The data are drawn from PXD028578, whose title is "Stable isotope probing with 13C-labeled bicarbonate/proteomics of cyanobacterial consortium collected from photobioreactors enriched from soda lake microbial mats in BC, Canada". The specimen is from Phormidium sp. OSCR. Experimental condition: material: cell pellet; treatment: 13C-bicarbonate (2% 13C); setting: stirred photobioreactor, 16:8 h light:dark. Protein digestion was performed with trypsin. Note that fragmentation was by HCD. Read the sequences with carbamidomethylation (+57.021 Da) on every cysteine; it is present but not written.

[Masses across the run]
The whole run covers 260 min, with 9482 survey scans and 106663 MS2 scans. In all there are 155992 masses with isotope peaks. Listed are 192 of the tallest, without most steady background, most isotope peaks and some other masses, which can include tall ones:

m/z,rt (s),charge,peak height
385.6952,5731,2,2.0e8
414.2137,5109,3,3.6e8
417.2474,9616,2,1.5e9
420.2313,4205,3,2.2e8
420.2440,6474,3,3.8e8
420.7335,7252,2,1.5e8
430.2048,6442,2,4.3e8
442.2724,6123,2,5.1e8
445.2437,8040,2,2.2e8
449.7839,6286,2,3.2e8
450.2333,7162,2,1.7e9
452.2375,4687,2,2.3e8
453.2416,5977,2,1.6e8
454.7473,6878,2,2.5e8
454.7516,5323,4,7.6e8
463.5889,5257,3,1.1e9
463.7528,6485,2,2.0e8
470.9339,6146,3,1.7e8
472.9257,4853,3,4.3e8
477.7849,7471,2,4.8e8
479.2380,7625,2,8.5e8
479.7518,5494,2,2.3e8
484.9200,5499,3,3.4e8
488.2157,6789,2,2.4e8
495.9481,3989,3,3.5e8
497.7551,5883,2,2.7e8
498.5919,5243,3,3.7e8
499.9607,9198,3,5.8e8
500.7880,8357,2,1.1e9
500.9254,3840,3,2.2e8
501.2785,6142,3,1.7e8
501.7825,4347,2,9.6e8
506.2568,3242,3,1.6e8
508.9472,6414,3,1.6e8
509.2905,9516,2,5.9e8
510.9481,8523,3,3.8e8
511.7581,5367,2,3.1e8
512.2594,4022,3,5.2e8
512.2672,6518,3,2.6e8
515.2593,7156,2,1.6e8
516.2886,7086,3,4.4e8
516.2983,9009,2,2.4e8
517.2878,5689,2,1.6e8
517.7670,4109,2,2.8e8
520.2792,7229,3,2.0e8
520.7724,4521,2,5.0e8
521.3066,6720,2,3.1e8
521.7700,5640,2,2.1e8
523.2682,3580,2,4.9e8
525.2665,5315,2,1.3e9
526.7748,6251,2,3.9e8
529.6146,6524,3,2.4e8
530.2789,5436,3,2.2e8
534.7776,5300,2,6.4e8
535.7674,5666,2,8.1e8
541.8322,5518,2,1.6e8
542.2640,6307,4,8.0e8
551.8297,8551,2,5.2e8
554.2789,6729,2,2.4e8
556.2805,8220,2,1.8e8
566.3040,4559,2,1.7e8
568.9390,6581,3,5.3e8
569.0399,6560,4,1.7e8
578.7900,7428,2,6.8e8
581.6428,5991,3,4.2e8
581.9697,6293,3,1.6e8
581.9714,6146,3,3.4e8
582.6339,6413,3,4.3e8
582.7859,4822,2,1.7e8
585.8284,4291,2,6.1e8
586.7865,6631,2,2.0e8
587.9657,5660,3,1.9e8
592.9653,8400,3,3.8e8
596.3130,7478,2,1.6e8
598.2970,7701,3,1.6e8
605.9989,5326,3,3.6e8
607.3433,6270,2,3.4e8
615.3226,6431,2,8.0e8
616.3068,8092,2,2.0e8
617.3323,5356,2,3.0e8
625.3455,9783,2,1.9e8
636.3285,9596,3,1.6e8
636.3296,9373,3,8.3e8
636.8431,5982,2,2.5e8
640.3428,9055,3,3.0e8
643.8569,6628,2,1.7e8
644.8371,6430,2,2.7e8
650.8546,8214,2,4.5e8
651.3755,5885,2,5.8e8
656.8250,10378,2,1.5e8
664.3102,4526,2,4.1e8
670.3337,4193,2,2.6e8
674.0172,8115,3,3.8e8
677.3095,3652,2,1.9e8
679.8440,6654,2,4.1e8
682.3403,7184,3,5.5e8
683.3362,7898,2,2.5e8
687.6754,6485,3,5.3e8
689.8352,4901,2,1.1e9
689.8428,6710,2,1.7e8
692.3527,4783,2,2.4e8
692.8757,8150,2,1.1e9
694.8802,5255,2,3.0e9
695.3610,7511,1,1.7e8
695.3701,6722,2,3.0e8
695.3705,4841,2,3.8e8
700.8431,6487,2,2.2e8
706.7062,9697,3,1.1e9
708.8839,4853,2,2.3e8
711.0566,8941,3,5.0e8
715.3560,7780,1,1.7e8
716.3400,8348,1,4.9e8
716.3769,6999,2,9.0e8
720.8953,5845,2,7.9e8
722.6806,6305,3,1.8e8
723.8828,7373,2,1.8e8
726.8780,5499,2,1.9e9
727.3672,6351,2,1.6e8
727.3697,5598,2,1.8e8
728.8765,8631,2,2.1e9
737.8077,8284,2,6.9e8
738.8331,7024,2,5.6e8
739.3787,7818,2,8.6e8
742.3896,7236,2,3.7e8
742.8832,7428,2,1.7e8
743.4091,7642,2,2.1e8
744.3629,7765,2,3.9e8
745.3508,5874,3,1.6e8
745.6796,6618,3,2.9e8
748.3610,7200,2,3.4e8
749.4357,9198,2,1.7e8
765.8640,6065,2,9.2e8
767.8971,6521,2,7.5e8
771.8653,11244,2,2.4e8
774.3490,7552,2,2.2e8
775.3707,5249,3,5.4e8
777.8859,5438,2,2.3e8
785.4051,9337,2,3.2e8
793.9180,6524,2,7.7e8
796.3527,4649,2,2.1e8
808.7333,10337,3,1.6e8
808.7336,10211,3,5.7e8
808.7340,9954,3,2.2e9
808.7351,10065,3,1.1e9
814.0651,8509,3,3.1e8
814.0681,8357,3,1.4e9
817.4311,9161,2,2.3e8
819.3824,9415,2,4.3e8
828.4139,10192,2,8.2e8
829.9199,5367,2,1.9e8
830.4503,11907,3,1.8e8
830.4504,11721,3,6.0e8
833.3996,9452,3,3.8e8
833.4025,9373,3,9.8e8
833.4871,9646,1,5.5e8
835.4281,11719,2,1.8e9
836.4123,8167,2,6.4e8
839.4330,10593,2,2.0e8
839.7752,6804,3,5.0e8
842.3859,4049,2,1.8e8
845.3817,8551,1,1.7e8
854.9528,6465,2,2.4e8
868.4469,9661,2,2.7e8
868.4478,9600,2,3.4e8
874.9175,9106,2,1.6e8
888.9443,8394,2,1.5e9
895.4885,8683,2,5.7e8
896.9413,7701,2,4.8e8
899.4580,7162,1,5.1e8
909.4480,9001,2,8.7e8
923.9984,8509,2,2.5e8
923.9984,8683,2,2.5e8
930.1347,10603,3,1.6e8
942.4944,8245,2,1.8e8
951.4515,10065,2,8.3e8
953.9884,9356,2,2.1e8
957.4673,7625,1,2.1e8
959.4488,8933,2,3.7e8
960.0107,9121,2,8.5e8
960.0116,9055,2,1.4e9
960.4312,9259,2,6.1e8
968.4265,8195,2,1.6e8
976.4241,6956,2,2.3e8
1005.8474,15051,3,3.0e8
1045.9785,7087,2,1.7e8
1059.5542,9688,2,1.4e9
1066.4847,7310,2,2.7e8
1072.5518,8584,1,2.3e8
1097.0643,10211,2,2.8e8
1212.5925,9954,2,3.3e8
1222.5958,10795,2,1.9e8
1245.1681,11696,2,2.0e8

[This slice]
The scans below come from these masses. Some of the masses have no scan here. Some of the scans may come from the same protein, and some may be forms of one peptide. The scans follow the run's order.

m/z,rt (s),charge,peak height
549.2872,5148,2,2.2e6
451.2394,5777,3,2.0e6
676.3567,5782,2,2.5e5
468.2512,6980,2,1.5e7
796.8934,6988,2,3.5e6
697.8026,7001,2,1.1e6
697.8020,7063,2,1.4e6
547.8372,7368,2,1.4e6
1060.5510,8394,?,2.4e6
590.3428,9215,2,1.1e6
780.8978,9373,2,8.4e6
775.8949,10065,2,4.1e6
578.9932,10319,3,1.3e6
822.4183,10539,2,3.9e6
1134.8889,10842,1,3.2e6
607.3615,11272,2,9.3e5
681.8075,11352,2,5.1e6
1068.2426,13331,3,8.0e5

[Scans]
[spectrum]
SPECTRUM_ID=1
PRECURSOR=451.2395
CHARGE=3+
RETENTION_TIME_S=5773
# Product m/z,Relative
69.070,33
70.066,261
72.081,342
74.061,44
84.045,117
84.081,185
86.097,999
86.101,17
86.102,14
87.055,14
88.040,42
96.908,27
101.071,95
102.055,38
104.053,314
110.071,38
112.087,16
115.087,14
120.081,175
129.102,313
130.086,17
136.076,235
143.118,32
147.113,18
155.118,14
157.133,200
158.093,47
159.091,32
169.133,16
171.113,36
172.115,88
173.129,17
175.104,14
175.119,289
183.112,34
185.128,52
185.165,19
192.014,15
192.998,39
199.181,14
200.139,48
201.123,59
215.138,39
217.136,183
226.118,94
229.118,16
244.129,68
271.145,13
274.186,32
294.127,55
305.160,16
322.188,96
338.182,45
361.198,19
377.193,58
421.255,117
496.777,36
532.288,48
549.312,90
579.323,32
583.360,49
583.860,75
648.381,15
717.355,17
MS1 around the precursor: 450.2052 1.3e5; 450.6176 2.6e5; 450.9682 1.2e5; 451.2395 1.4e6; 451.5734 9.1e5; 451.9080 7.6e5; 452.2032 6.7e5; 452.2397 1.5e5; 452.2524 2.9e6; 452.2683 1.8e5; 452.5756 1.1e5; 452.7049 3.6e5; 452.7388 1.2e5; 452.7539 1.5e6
Ranking:
1. MLDKSEVQVFR (confidence 0.99)
Ions assigned: 72.081 [imm. V], 84.045 [imm. E-H2O], 84.081 [imm. K-NH3], 86.097 [imm. L/I], 88.040 [imm. D], 101.071 [imm. Q], 102.055 [imm. E], 104.053 [imm. M], 112.087 [imm. R-NH3], 120.081 [imm. F], 158.093 [y1-NH3], 175.119 [y1], 201.123 [LD-CO internal], 217.136 [a2], 229.118 [LD internal], 244.129 [DK internal], 305.160 [y2-NH3], 322.188 [y2], 421.255 [y3], 496.777 [y8²⁺], 532.288 [y4-NH3], 549.312 [y4], 648.381 [y5]

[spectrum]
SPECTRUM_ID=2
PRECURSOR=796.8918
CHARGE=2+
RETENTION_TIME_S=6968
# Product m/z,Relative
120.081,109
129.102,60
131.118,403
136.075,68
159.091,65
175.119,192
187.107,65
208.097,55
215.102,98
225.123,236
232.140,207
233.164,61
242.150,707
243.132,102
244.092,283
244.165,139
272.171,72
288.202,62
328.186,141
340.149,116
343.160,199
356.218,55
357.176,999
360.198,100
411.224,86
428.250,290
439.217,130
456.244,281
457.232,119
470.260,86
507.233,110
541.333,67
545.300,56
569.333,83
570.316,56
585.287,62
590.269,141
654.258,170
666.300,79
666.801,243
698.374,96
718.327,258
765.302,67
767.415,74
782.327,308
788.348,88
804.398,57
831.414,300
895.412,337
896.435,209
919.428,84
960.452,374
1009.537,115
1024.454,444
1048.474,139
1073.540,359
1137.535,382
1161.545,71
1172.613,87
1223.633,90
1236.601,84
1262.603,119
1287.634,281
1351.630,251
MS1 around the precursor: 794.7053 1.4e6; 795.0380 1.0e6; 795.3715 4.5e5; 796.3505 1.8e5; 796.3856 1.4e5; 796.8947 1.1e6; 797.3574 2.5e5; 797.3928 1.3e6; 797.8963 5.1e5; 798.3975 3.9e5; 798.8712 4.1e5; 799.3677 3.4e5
Ranking:
1. LQDVLELQM(ox)M(ox)QGR (confidence 0.99)
Ions assigned: 175.119 [y1], 187.107 [DV-CO internal], 215.102 [DV internal], 225.123 [b2-NH3], 232.140 [y2], 242.150 [b2], 243.132 [LE internal], 244.092 [QD internal], 328.186 [DVL internal], 340.149 [b3-NH3], 343.160 [QDV internal], 356.218 [LEL internal], 357.176 [b3], 360.198 [y3], 428.250 [a4], 439.217 [b4-NH3], 456.244 [b4], 457.232 [DVLE internal], 507.233 [y4], 541.333 [a5], 569.333 [b5], 590.269 [y5-CH4SO], 698.374 [b6], 718.327 [y6-CH4SO], 765.302 [y6-NH3], 782.327 [y6], 831.414 [y7-CH4SO], 895.412 [y7], 960.452 [y8-CH4SO], 1024.454 [y8], 1073.540 [y9-CH4SO], 1137.535 [y9], 1172.613 [y10-CH4SO], 1236.601 [y10], 1287.634 [y11-CH4SO], 1351.630 [y11]

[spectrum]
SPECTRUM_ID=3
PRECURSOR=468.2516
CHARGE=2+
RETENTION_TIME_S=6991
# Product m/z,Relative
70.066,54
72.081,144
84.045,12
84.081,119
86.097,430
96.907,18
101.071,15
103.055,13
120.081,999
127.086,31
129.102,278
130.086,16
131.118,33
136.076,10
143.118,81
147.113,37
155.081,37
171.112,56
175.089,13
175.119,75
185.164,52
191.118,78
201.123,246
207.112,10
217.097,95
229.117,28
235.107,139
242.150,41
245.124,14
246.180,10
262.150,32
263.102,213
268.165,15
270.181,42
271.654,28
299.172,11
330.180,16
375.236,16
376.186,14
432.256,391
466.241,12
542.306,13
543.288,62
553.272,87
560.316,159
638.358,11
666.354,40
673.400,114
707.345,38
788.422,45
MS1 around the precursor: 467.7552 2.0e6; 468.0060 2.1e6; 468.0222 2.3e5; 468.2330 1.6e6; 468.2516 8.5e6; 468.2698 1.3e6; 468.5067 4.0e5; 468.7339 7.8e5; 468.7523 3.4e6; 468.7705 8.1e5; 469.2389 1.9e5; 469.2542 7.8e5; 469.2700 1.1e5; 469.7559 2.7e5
Ranking:
1. FDLQGLSR (confidence 0.99)
Ions assigned: 84.045 [imm. Q-NH3], 86.097 [imm. L/I], 101.071 [imm. Q], 120.081 [imm. F], 143.118 [GL-CO internal], 171.112 [GL internal], 175.119 [y1], 201.123 [LS internal], 229.117 [DL internal], 235.107 [a2], 242.150 [LQ internal], 245.124 [y2-NH3], 262.150 [y2], 263.102 [b2], 271.654 [y5-H2O²⁺], 299.172 [LQG internal], 375.236 [y3], 376.186 [b3], 432.256 [y4], 542.306 [y5-H2O], 543.288 [y5-NH3], 560.316 [y5], 673.400 [y6], 788.422 [y7]

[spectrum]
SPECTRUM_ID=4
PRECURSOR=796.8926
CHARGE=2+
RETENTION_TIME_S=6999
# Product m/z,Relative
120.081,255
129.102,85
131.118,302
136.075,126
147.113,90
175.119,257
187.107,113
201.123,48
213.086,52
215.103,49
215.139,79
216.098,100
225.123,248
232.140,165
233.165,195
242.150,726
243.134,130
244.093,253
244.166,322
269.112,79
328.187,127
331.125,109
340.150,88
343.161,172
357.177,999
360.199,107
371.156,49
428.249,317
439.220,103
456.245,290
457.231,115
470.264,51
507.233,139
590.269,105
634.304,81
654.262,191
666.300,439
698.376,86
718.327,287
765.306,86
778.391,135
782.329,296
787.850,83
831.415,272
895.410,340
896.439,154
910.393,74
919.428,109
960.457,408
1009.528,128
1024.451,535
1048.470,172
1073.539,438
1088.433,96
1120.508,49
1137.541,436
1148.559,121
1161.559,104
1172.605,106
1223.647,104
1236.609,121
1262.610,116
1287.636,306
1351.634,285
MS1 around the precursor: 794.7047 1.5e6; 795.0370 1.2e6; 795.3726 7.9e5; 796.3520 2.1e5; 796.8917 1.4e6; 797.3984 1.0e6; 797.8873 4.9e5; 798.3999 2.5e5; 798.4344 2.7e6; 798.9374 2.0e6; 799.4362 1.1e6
Same precursor as scan 2. The peaks in common include that scan's y3, y4, y6, y7, y8, y9, y10 and y11.
Ranking:
1. LQDVLELQM(ox)M(ox)QGR (confidence 0.99)
Ions assigned: 175.119 [y1], 187.107 [DV-CO internal], 215.103 [DV internal], 215.139 [LE-CO internal], 216.098 [QD-CO internal], 225.123 [b2-NH3], 232.140 [y2], 242.150 [b2], 243.134 [LE internal], 244.093 [QD internal], 328.187 [DVL internal], 340.150 [b3-NH3], 343.161 [QDV internal], 357.177 [b3], 360.199 [y3], 428.249 [a4], 439.220 [b4-NH3], 456.245 [b4], 457.231 [DVLE internal], 507.233 [y4], 590.269 [y5-CH4SO], 698.376 [b6], 718.327 [y6-CH4SO], 765.306 [y6-NH3], 782.329 [y6], 831.415 [y7-CH4SO], 895.410 [y7], 960.457 [y8-CH4SO], 1024.451 [y8], 1073.539 [y9-CH4SO], 1120.508 [y9-NH3], 1137.541 [y9], 1172.605 [y10-CH4SO], 1236.609 [y10], 1287.636 [y11-CH4SO], 1351.634 [y11]

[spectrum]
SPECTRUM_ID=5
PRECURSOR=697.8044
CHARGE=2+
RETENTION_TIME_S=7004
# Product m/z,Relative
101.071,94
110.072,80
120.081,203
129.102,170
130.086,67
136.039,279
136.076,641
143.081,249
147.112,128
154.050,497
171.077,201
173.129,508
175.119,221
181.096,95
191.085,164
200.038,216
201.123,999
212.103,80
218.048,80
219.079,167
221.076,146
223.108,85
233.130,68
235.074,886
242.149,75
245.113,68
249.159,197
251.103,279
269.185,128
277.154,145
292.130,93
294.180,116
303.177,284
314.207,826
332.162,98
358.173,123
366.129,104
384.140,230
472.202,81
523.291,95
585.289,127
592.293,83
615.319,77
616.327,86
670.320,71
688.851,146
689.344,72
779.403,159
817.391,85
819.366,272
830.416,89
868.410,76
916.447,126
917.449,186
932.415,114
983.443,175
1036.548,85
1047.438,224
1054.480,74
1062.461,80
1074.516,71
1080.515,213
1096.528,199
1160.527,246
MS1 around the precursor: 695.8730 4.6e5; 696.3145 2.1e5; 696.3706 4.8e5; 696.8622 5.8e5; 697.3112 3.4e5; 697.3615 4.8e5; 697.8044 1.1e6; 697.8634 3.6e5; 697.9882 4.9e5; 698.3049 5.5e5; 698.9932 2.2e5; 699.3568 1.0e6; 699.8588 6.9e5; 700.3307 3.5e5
Ranking:
1. SM(ox)IDDFM(ox)TQFK (confidence 0.99)
Ions assigned: 101.071 [imm. Q], 120.081 [imm. F], 129.102 [y1-H2O], 130.086 [y1-NH3], 147.112 [y1], 171.077 [b2-CH4SO], 235.074 [b2], 277.154 [y2-NH3], 294.180 [y2], 523.291 [y4], 670.320 [y5], 817.391 [y6], 932.415 [y7], 983.443 [y8-CH4SO], 1047.438 [y8], 1096.528 [y9-CH4SO], 1160.527 [y9]

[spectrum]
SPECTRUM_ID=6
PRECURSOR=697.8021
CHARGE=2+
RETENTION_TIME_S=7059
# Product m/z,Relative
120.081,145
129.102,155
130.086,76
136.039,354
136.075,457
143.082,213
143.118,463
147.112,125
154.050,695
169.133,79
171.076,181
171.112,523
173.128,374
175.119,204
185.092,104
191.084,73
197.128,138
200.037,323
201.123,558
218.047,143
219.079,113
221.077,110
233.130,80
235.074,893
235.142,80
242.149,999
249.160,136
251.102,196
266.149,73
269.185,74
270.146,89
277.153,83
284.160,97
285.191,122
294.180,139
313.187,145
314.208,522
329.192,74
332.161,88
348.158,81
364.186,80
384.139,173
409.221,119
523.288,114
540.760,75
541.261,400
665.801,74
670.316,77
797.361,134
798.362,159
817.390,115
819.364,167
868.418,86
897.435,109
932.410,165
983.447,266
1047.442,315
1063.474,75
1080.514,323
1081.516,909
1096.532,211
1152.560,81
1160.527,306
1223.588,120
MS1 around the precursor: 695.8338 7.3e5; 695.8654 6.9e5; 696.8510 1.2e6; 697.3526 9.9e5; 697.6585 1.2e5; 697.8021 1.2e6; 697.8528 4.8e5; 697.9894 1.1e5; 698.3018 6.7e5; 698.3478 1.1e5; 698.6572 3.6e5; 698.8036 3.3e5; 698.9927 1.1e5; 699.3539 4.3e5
Same precursor as scan 5. Recurring here: that scan's y1, y2, y4, y5, y6, y7, y8 and y9.
Ranking:
1. SM(ox)IDDFM(ox)TQFK (confidence 0.99)
Ions assigned: 120.081 [imm. F], 129.102 [y1-H2O], 130.086 [y1-NH3], 147.112 [y1], 171.076 [b2-CH4SO], 235.074 [b2], 277.153 [y2-NH3], 284.160 [b3-CH4SO], 294.180 [y2], 348.158 [b3], 523.288 [y4], 665.801 [p-CH4SO²⁺], 670.316 [y5], 817.390 [y6], 868.418 [y7-CH4SO], 932.410 [y7], 983.447 [y8-CH4SO], 1047.442 [y8], 1096.532 [y9-CH4SO], 1160.527 [y9]

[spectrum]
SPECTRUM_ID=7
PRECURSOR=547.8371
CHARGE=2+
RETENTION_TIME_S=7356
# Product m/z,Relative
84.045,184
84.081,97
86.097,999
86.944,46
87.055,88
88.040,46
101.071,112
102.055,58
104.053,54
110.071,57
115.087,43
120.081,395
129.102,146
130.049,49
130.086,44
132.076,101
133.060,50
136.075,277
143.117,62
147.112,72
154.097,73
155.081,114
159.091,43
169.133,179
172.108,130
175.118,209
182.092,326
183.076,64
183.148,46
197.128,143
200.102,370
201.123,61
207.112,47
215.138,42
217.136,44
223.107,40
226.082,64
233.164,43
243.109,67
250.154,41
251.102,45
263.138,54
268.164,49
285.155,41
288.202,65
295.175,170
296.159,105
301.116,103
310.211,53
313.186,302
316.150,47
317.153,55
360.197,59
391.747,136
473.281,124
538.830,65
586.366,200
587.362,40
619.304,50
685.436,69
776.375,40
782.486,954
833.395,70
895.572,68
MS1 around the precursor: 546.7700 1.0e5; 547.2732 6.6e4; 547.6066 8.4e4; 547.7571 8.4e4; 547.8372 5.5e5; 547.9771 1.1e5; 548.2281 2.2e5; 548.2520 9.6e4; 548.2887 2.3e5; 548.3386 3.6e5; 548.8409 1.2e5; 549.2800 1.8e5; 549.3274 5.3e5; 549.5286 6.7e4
Ranking:
1. QAIPVILQGR (confidence 0.99)
Ions assigned: 84.045 [imm. Q-NH3], 86.097 [imm. L/I], 101.071 [a1], 169.133 [PV-CO internal], 172.108 [a2], 175.118 [y1], 182.092 [b2-H2O], 183.076 [b2-NH3], 197.128 [PV internal], 200.102 [b2], 295.175 [b3-H2O], 296.159 [b3-NH3], 310.211 [IPV internal], 313.186 [b3], 360.197 [y3], 391.747 [y7²⁺], 473.281 [y4], 538.830 [p-H2O²⁺], 586.366 [y5], 685.436 [y6], 782.486 [y7], 895.572 [y8]

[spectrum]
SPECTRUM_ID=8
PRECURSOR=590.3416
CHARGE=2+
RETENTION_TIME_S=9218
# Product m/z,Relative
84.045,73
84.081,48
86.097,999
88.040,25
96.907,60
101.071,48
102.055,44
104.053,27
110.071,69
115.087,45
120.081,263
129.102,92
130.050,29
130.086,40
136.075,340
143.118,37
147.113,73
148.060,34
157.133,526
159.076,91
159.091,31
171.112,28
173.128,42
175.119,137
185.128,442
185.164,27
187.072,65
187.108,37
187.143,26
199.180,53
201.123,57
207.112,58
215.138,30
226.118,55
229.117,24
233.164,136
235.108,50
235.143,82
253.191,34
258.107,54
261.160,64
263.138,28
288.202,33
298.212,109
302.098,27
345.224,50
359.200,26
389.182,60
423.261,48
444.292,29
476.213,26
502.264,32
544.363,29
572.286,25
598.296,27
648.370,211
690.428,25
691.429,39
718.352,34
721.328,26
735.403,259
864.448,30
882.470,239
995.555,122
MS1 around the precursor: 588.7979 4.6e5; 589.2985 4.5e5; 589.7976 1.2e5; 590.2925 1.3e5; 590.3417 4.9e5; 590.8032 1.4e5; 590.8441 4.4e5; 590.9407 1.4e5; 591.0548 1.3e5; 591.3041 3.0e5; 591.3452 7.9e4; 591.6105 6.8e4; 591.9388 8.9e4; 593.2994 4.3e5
Ranking:
1. ALLFSPQYLK (confidence 0.99)
Ions assigned: 84.045 [imm. Q-NH3], 84.081 [imm. K-NH3], 86.097 [imm. L/I], 101.071 [imm. Q], 120.081 [imm. F], 129.102 [y1-H2O], 130.086 [y1-NH3], 136.075 [imm. Y], 147.113 [y1], 157.133 [a2], 185.128 [b2], 207.112 [FS-CO internal], 226.118 [PQ internal], 233.164 [LF-CO internal], 235.108 [FS internal], 261.160 [LF internal], 298.212 [b3], 359.200 [y6-H2O²⁺], 389.182 [PQY internal], 423.261 [y3], 476.213 [SPQY internal], 502.264 [PQYL internal], 648.370 [y5], 735.403 [y6], 882.470 [y7], 995.555 [y8]

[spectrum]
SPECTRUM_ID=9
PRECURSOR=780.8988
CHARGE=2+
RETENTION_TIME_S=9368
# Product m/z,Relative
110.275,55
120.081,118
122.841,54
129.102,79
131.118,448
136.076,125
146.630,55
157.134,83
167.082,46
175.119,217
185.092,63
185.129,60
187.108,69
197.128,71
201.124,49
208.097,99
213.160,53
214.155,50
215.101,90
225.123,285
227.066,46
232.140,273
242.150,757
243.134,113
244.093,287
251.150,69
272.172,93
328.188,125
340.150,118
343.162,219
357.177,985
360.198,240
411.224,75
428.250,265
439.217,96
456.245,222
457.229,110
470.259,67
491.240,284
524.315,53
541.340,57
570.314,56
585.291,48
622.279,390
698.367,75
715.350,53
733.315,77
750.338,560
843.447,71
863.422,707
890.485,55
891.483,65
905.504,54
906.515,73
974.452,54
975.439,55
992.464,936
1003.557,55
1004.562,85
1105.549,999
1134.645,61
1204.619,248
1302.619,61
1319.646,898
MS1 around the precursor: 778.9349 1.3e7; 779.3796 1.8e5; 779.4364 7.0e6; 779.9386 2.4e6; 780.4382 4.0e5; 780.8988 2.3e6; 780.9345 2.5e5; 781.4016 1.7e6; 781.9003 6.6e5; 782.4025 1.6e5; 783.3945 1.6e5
Against scan 2, this peptide measures about 31.99 Da lighter. Recurring here: that scan's b2, b3, b4, b6, y1, y2 and y3. Shifted by that mass: that scan's y6 to 750.338, y7 to 863.422, y8 to 992.464, y9 to 1105.549, y10 to 1204.619.
Ranking:
1. LQDVLELQMMQGR (confidence 0.99)
Ions assigned: 175.119 [y1], 187.108 [DV-CO internal], 213.160 [VL internal], 214.155 [a2], 215.101 [DV internal], 225.123 [b2-NH3], 232.140 [y2], 242.150 [b2], 243.134 [LE internal], 244.093 [QD internal], 328.188 [DVL internal], 340.150 [b3-NH3], 343.162 [QDV internal], 357.177 [b3], 360.198 [y3], 428.250 [a4], 439.217 [b4-NH3], 456.245 [b4], 457.229 [DVLE internal], 491.240 [y4], 622.279 [y5], 698.367 [b6], 715.350 [y12-H2O²⁺], 733.315 [y6-NH3], 750.338 [y6], 863.422 [y7], 974.452 [y8-H2O], 975.439 [y8-NH3], 992.464 [y8], 1105.549 [y9], 1204.619 [y10], 1302.619 [y11-NH3], 1319.646 [y11]

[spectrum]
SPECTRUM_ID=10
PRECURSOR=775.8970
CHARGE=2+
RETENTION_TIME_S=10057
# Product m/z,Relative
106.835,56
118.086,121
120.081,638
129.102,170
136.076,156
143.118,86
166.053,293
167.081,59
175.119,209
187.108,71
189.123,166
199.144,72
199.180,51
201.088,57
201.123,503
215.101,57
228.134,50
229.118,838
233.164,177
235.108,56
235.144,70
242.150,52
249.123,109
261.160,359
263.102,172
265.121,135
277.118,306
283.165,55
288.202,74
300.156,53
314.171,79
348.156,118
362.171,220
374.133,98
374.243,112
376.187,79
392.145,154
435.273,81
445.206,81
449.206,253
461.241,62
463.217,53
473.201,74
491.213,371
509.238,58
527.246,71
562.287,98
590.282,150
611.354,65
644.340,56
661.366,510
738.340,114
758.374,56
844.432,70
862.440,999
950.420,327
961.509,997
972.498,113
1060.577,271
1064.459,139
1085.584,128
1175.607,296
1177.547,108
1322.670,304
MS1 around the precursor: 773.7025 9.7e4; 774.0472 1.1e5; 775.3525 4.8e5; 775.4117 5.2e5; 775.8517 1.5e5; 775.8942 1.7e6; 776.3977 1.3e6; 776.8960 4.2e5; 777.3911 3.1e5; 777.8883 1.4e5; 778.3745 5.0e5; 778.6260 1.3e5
Ranking:
1. VEFDVVSNPEFLR (confidence 0.99)
Ions assigned: 120.081 [imm. F], 175.119 [y1], 187.108 [VS internal], 199.144 [VV internal], 201.123 [a2], 215.101 [DV internal], 229.118 [b2], 233.164 [FL-CO internal], 235.108 [FD-CO internal], 249.123 [EF-CO internal], 261.160 [FL internal], 263.102 [FD internal], 277.118 [EF internal], 288.202 [y2], 314.171 [DVV internal], 362.171 [FDV internal], 374.133 [EFD-H2O internal], 376.187 [b3], 392.145 [EFD internal], 435.273 [y3], 461.241 [FDVV internal], 463.217 [a4], 473.201 [b4-H2O], 491.213 [b4], 562.287 [a5], 590.282 [b5], 644.340 [y5-NH3], 661.366 [y5], 758.374 [b7-H2O], 844.432 [y7-H2O], 862.440 [y7], 961.509 [y8], 1060.577 [y9], 1175.607 [y10], 1322.670 [y11]

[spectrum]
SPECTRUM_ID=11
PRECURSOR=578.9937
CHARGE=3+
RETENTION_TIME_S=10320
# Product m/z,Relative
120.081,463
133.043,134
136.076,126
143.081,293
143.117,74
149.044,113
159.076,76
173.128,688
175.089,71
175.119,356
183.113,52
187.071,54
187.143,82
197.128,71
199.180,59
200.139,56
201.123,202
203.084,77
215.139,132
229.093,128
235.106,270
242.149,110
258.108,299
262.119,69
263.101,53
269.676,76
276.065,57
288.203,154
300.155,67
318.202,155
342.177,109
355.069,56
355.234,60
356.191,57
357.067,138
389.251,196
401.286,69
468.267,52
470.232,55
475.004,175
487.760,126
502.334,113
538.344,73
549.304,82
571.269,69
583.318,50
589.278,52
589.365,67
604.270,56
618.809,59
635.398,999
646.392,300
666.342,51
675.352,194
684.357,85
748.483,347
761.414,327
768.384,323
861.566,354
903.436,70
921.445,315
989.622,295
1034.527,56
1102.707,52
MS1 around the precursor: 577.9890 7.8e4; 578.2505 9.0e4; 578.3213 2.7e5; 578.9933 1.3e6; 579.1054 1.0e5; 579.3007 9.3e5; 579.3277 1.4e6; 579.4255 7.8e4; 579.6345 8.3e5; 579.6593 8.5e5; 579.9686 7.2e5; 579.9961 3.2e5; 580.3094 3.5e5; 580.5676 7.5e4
Ranking:
1. AADFNNLQILPHILR (confidence 0.99)
Ions assigned: 120.081 [imm. F], 143.081 [b2], 175.119 [y1], 258.108 [b3], 269.676 [y4²⁺], 288.203 [y2], 318.202 [y5²⁺], 342.177 [NNL internal], 355.234 [LQI internal], 356.191 [NLQ internal], 401.286 [y3], 470.232 [NNLQ internal], 538.344 [y4], 635.398 [y5], 748.483 [y6], 861.566 [y7], 989.622 [y8], 1102.707 [y9]
Likely co-fragmented peptide: LTSAESLLCDGSITLR [z=3] - 215.139 [b2], 389.251 [y3], 502.334 [y4], 589.278 [b6], 589.365 [y5], 646.392 [y6], 761.414 [y7], 921.445 [y8], 1034.527 [y9]

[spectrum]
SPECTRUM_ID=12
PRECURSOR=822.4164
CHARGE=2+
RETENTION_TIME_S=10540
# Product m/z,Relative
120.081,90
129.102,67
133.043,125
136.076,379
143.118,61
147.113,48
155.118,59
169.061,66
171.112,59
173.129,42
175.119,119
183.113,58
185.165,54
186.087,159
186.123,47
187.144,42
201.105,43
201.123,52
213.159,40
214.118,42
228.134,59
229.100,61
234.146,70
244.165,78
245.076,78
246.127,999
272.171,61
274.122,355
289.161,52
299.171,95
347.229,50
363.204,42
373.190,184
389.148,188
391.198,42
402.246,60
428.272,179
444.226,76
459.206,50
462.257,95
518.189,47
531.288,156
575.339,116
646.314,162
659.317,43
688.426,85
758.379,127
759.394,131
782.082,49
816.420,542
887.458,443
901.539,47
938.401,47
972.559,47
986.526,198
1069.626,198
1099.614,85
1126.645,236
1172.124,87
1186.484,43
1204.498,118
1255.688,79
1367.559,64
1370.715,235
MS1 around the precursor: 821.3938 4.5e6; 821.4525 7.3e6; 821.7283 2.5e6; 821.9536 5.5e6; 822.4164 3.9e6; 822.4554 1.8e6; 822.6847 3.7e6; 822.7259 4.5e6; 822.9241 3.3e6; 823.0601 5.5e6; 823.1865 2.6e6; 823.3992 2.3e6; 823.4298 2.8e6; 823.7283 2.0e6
Ranking:
1. CIDEGPANVILDLSK (confidence 0.99)
Ions assigned: 129.102 [y1-H2O], 133.043 [a1], 147.113 [y1], 234.146 [y2], 246.127 [a2], 274.122 [b2], 347.229 [y3], 389.148 [b3], 462.257 [y4], 518.189 [b4], 575.339 [y5], 688.426 [y6], 901.539 [y8], 938.401 [b9-H2O], 1069.626 [y10], 1126.645 [y11], 1255.688 [y12], 1370.715 [y13]

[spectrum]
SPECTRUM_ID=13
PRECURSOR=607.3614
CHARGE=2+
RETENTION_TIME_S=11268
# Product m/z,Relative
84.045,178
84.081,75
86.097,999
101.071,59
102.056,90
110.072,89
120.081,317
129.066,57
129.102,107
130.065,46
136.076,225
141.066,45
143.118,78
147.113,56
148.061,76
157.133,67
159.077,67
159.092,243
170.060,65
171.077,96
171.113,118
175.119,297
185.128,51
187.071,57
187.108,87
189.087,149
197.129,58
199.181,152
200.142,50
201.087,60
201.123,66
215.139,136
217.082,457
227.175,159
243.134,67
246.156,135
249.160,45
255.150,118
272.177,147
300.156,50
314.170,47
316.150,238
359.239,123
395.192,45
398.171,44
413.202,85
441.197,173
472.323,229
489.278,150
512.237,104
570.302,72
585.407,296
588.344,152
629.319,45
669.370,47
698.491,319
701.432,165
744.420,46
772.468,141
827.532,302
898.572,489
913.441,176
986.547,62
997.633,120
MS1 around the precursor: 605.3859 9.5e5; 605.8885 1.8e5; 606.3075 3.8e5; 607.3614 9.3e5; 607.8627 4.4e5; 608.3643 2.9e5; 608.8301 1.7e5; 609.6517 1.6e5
Ranking:
1. TDVAELLLIAR (confidence 0.99)
Ions assigned: 84.045 [imm. E-H2O], 86.097 [imm. L/I], 102.056 [imm. E], 143.118 [VA-CO internal], 157.133 [IA-CO internal], 171.113 [VA internal], 175.119 [y1], 185.128 [IA internal], 189.087 [a2], 199.181 [LL-CO internal], 201.087 [AE internal], 215.139 [EL-CO internal], 217.082 [b2], 227.175 [LL internal], 243.134 [EL internal], 246.156 [y2], 300.156 [VAE internal], 314.170 [AEL internal], 316.150 [b3], 359.239 [y3], 472.323 [y4], 585.407 [y5], 629.319 [b6], 698.491 [y6], 827.532 [y7], 898.572 [y8], 997.633 [y9]

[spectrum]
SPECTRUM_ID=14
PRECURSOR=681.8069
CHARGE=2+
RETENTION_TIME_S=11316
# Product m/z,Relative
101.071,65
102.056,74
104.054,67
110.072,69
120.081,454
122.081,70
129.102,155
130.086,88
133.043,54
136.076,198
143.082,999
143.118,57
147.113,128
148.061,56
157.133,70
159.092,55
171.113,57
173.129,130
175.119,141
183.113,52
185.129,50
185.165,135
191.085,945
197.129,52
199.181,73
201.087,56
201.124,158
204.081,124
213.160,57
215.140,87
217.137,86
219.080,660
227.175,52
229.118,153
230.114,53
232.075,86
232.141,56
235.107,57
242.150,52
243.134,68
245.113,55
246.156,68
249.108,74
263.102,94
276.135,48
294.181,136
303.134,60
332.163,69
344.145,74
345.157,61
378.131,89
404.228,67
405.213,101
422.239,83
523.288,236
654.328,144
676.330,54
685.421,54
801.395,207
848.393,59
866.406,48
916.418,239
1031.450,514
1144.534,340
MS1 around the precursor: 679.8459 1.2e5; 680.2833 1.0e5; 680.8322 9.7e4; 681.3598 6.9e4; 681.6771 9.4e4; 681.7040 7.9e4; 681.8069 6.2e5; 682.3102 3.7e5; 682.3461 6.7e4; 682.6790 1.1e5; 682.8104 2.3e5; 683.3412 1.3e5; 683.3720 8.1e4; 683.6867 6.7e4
Relative to scan 6, the neutral mass is about 31.99 Da lighter. Shared peaks include that scan's y1, y2 and y4.
Ranking:
1. SMIDDFMTQFK (confidence 0.99)
Ions assigned: 101.071 [imm. Q], 104.054 [imm. M], 120.081 [imm. F], 129.102 [y1-H2O], 130.086 [y1-NH3], 147.113 [y1], 191.085 [a2], 201.124 [ID-CO internal], 219.080 [b2], 229.118 [ID internal], 230.114 [TQ internal], 235.107 [DF-CO internal], 263.102 [DF internal], 276.135 [QF internal], 294.181 [y2], 332.163 [b3], 344.145 [IDD internal], 378.131 [DDF internal], 404.228 [y3-H2O], 405.213 [y3-NH3], 422.239 [y3], 523.288 [y4], 654.328 [y5], 801.395 [y6], 916.418 [y7], 1031.450 [y8], 1144.534 [y9]

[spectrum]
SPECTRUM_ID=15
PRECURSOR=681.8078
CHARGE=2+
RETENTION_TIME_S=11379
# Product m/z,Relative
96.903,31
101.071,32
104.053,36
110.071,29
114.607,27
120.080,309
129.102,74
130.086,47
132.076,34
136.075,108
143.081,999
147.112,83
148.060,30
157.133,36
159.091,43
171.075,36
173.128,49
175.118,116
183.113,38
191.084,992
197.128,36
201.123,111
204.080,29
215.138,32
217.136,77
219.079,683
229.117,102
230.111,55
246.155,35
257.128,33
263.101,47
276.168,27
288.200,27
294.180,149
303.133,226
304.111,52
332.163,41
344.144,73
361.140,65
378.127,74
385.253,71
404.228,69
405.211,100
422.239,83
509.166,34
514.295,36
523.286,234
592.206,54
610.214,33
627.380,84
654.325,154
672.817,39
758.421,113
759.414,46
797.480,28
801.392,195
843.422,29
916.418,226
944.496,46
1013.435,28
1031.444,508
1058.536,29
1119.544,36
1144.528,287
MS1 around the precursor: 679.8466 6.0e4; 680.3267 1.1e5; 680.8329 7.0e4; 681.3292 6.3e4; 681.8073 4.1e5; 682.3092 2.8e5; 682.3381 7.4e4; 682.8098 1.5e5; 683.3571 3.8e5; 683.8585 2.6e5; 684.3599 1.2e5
Same precursor as scan 14. Recurring here: that scan's y2, y3, y4, y5, y6, y7, y8 and y9.
Ranking:
1. SMIDDFMTQFK (confidence 0.99)
Ions assigned: 101.071 [imm. Q], 104.053 [imm. M], 120.080 [imm. F], 129.102 [y1-H2O], 130.086 [y1-NH3], 147.112 [y1], 191.084 [a2], 201.123 [ID-CO internal], 219.079 [b2], 229.117 [ID internal], 230.111 [TQ internal], 263.101 [DF internal], 276.168 [y2-H2O], 294.180 [y2], 332.163 [b3], 344.144 [IDD internal], 378.127 [DDF internal], 404.228 [y3-H2O], 405.211 [y3-NH3], 422.239 [y3], 509.166 [DDFM internal], 523.286 [y4], 654.325 [y5], 801.392 [y6], 916.418 [y7], 1013.435 [y8-H2O], 1031.444 [y8], 1144.528 [y9]

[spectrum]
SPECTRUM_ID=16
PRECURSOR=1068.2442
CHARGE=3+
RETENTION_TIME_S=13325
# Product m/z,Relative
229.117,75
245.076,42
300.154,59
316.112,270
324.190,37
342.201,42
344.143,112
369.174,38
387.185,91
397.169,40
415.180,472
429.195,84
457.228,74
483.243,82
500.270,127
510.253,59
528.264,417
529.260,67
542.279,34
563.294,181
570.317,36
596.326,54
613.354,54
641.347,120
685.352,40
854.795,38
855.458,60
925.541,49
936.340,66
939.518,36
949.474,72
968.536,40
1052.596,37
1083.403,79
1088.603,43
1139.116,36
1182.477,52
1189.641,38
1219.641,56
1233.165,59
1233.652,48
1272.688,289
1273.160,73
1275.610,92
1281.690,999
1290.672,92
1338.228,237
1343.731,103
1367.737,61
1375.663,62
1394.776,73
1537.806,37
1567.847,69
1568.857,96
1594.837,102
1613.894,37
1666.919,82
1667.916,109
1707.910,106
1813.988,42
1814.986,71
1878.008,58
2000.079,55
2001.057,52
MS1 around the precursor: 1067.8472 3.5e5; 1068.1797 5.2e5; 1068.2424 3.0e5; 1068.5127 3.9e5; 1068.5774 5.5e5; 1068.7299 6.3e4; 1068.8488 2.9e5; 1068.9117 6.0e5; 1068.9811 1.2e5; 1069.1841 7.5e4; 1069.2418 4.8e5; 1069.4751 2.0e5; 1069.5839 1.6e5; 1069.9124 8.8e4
Ranking:
1. ADEVILPSTTGQLGILGGHAPLLSALDTGVMR (confidence 0.99)
Ions assigned: 229.117 [EV internal], 245.076 [DE internal], 300.154 [ALD internal], 316.112 [b3], 324.190 [EVI-H2O internal], 342.201 [EVI internal], 344.143 [DEV internal], 387.185 [a4], 397.169 [b4-H2O], 415.180 [b4], 457.228 [DEVI internal], 500.270 [a5], 510.253 [b5-H2O], 528.264 [b5], 563.294 [y5], 613.354 [a6], 641.347 [b6], 939.518 [y19²⁺], 949.474 [y9], 1088.603 [y22²⁺], 1139.116 [y23²⁺], 1189.641 [y24²⁺], 1233.165 [y25²⁺], 1272.688 [y12], 1273.160 [y26-NH3²⁺], 1281.690 [y26²⁺], 1338.228 [y27²⁺], 1343.731 [y13], 1394.776 [y28²⁺], 1537.806 [y15], 1594.837 [y16], 1707.910 [y17], 1878.008 [y19]

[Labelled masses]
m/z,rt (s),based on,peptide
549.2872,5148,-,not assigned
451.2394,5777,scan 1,MLDKSEVQVFR
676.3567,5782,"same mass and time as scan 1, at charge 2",MLDKSEVQVFR
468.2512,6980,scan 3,FDLQGLSR
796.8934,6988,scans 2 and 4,LQDVLELQM(ox)M(ox)QGR
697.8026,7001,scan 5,SM(ox)IDDFM(ox)TQFK
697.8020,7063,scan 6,SM(ox)IDDFM(ox)TQFK
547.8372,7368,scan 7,QAIPVILQGR
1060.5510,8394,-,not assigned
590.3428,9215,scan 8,ALLFSPQYLK
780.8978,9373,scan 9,LQDVLELQMMQGR
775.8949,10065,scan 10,VEFDVVSNPEFLR
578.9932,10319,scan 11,AADFNNLQILPHILR
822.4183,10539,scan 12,CIDEGPANVILDLSK
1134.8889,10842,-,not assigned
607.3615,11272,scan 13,TDVAELLLIAR
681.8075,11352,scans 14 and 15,SMIDDFMTQFK
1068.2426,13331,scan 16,ADEVILPSTTGQLGILGGHAPLLSALDTGVMR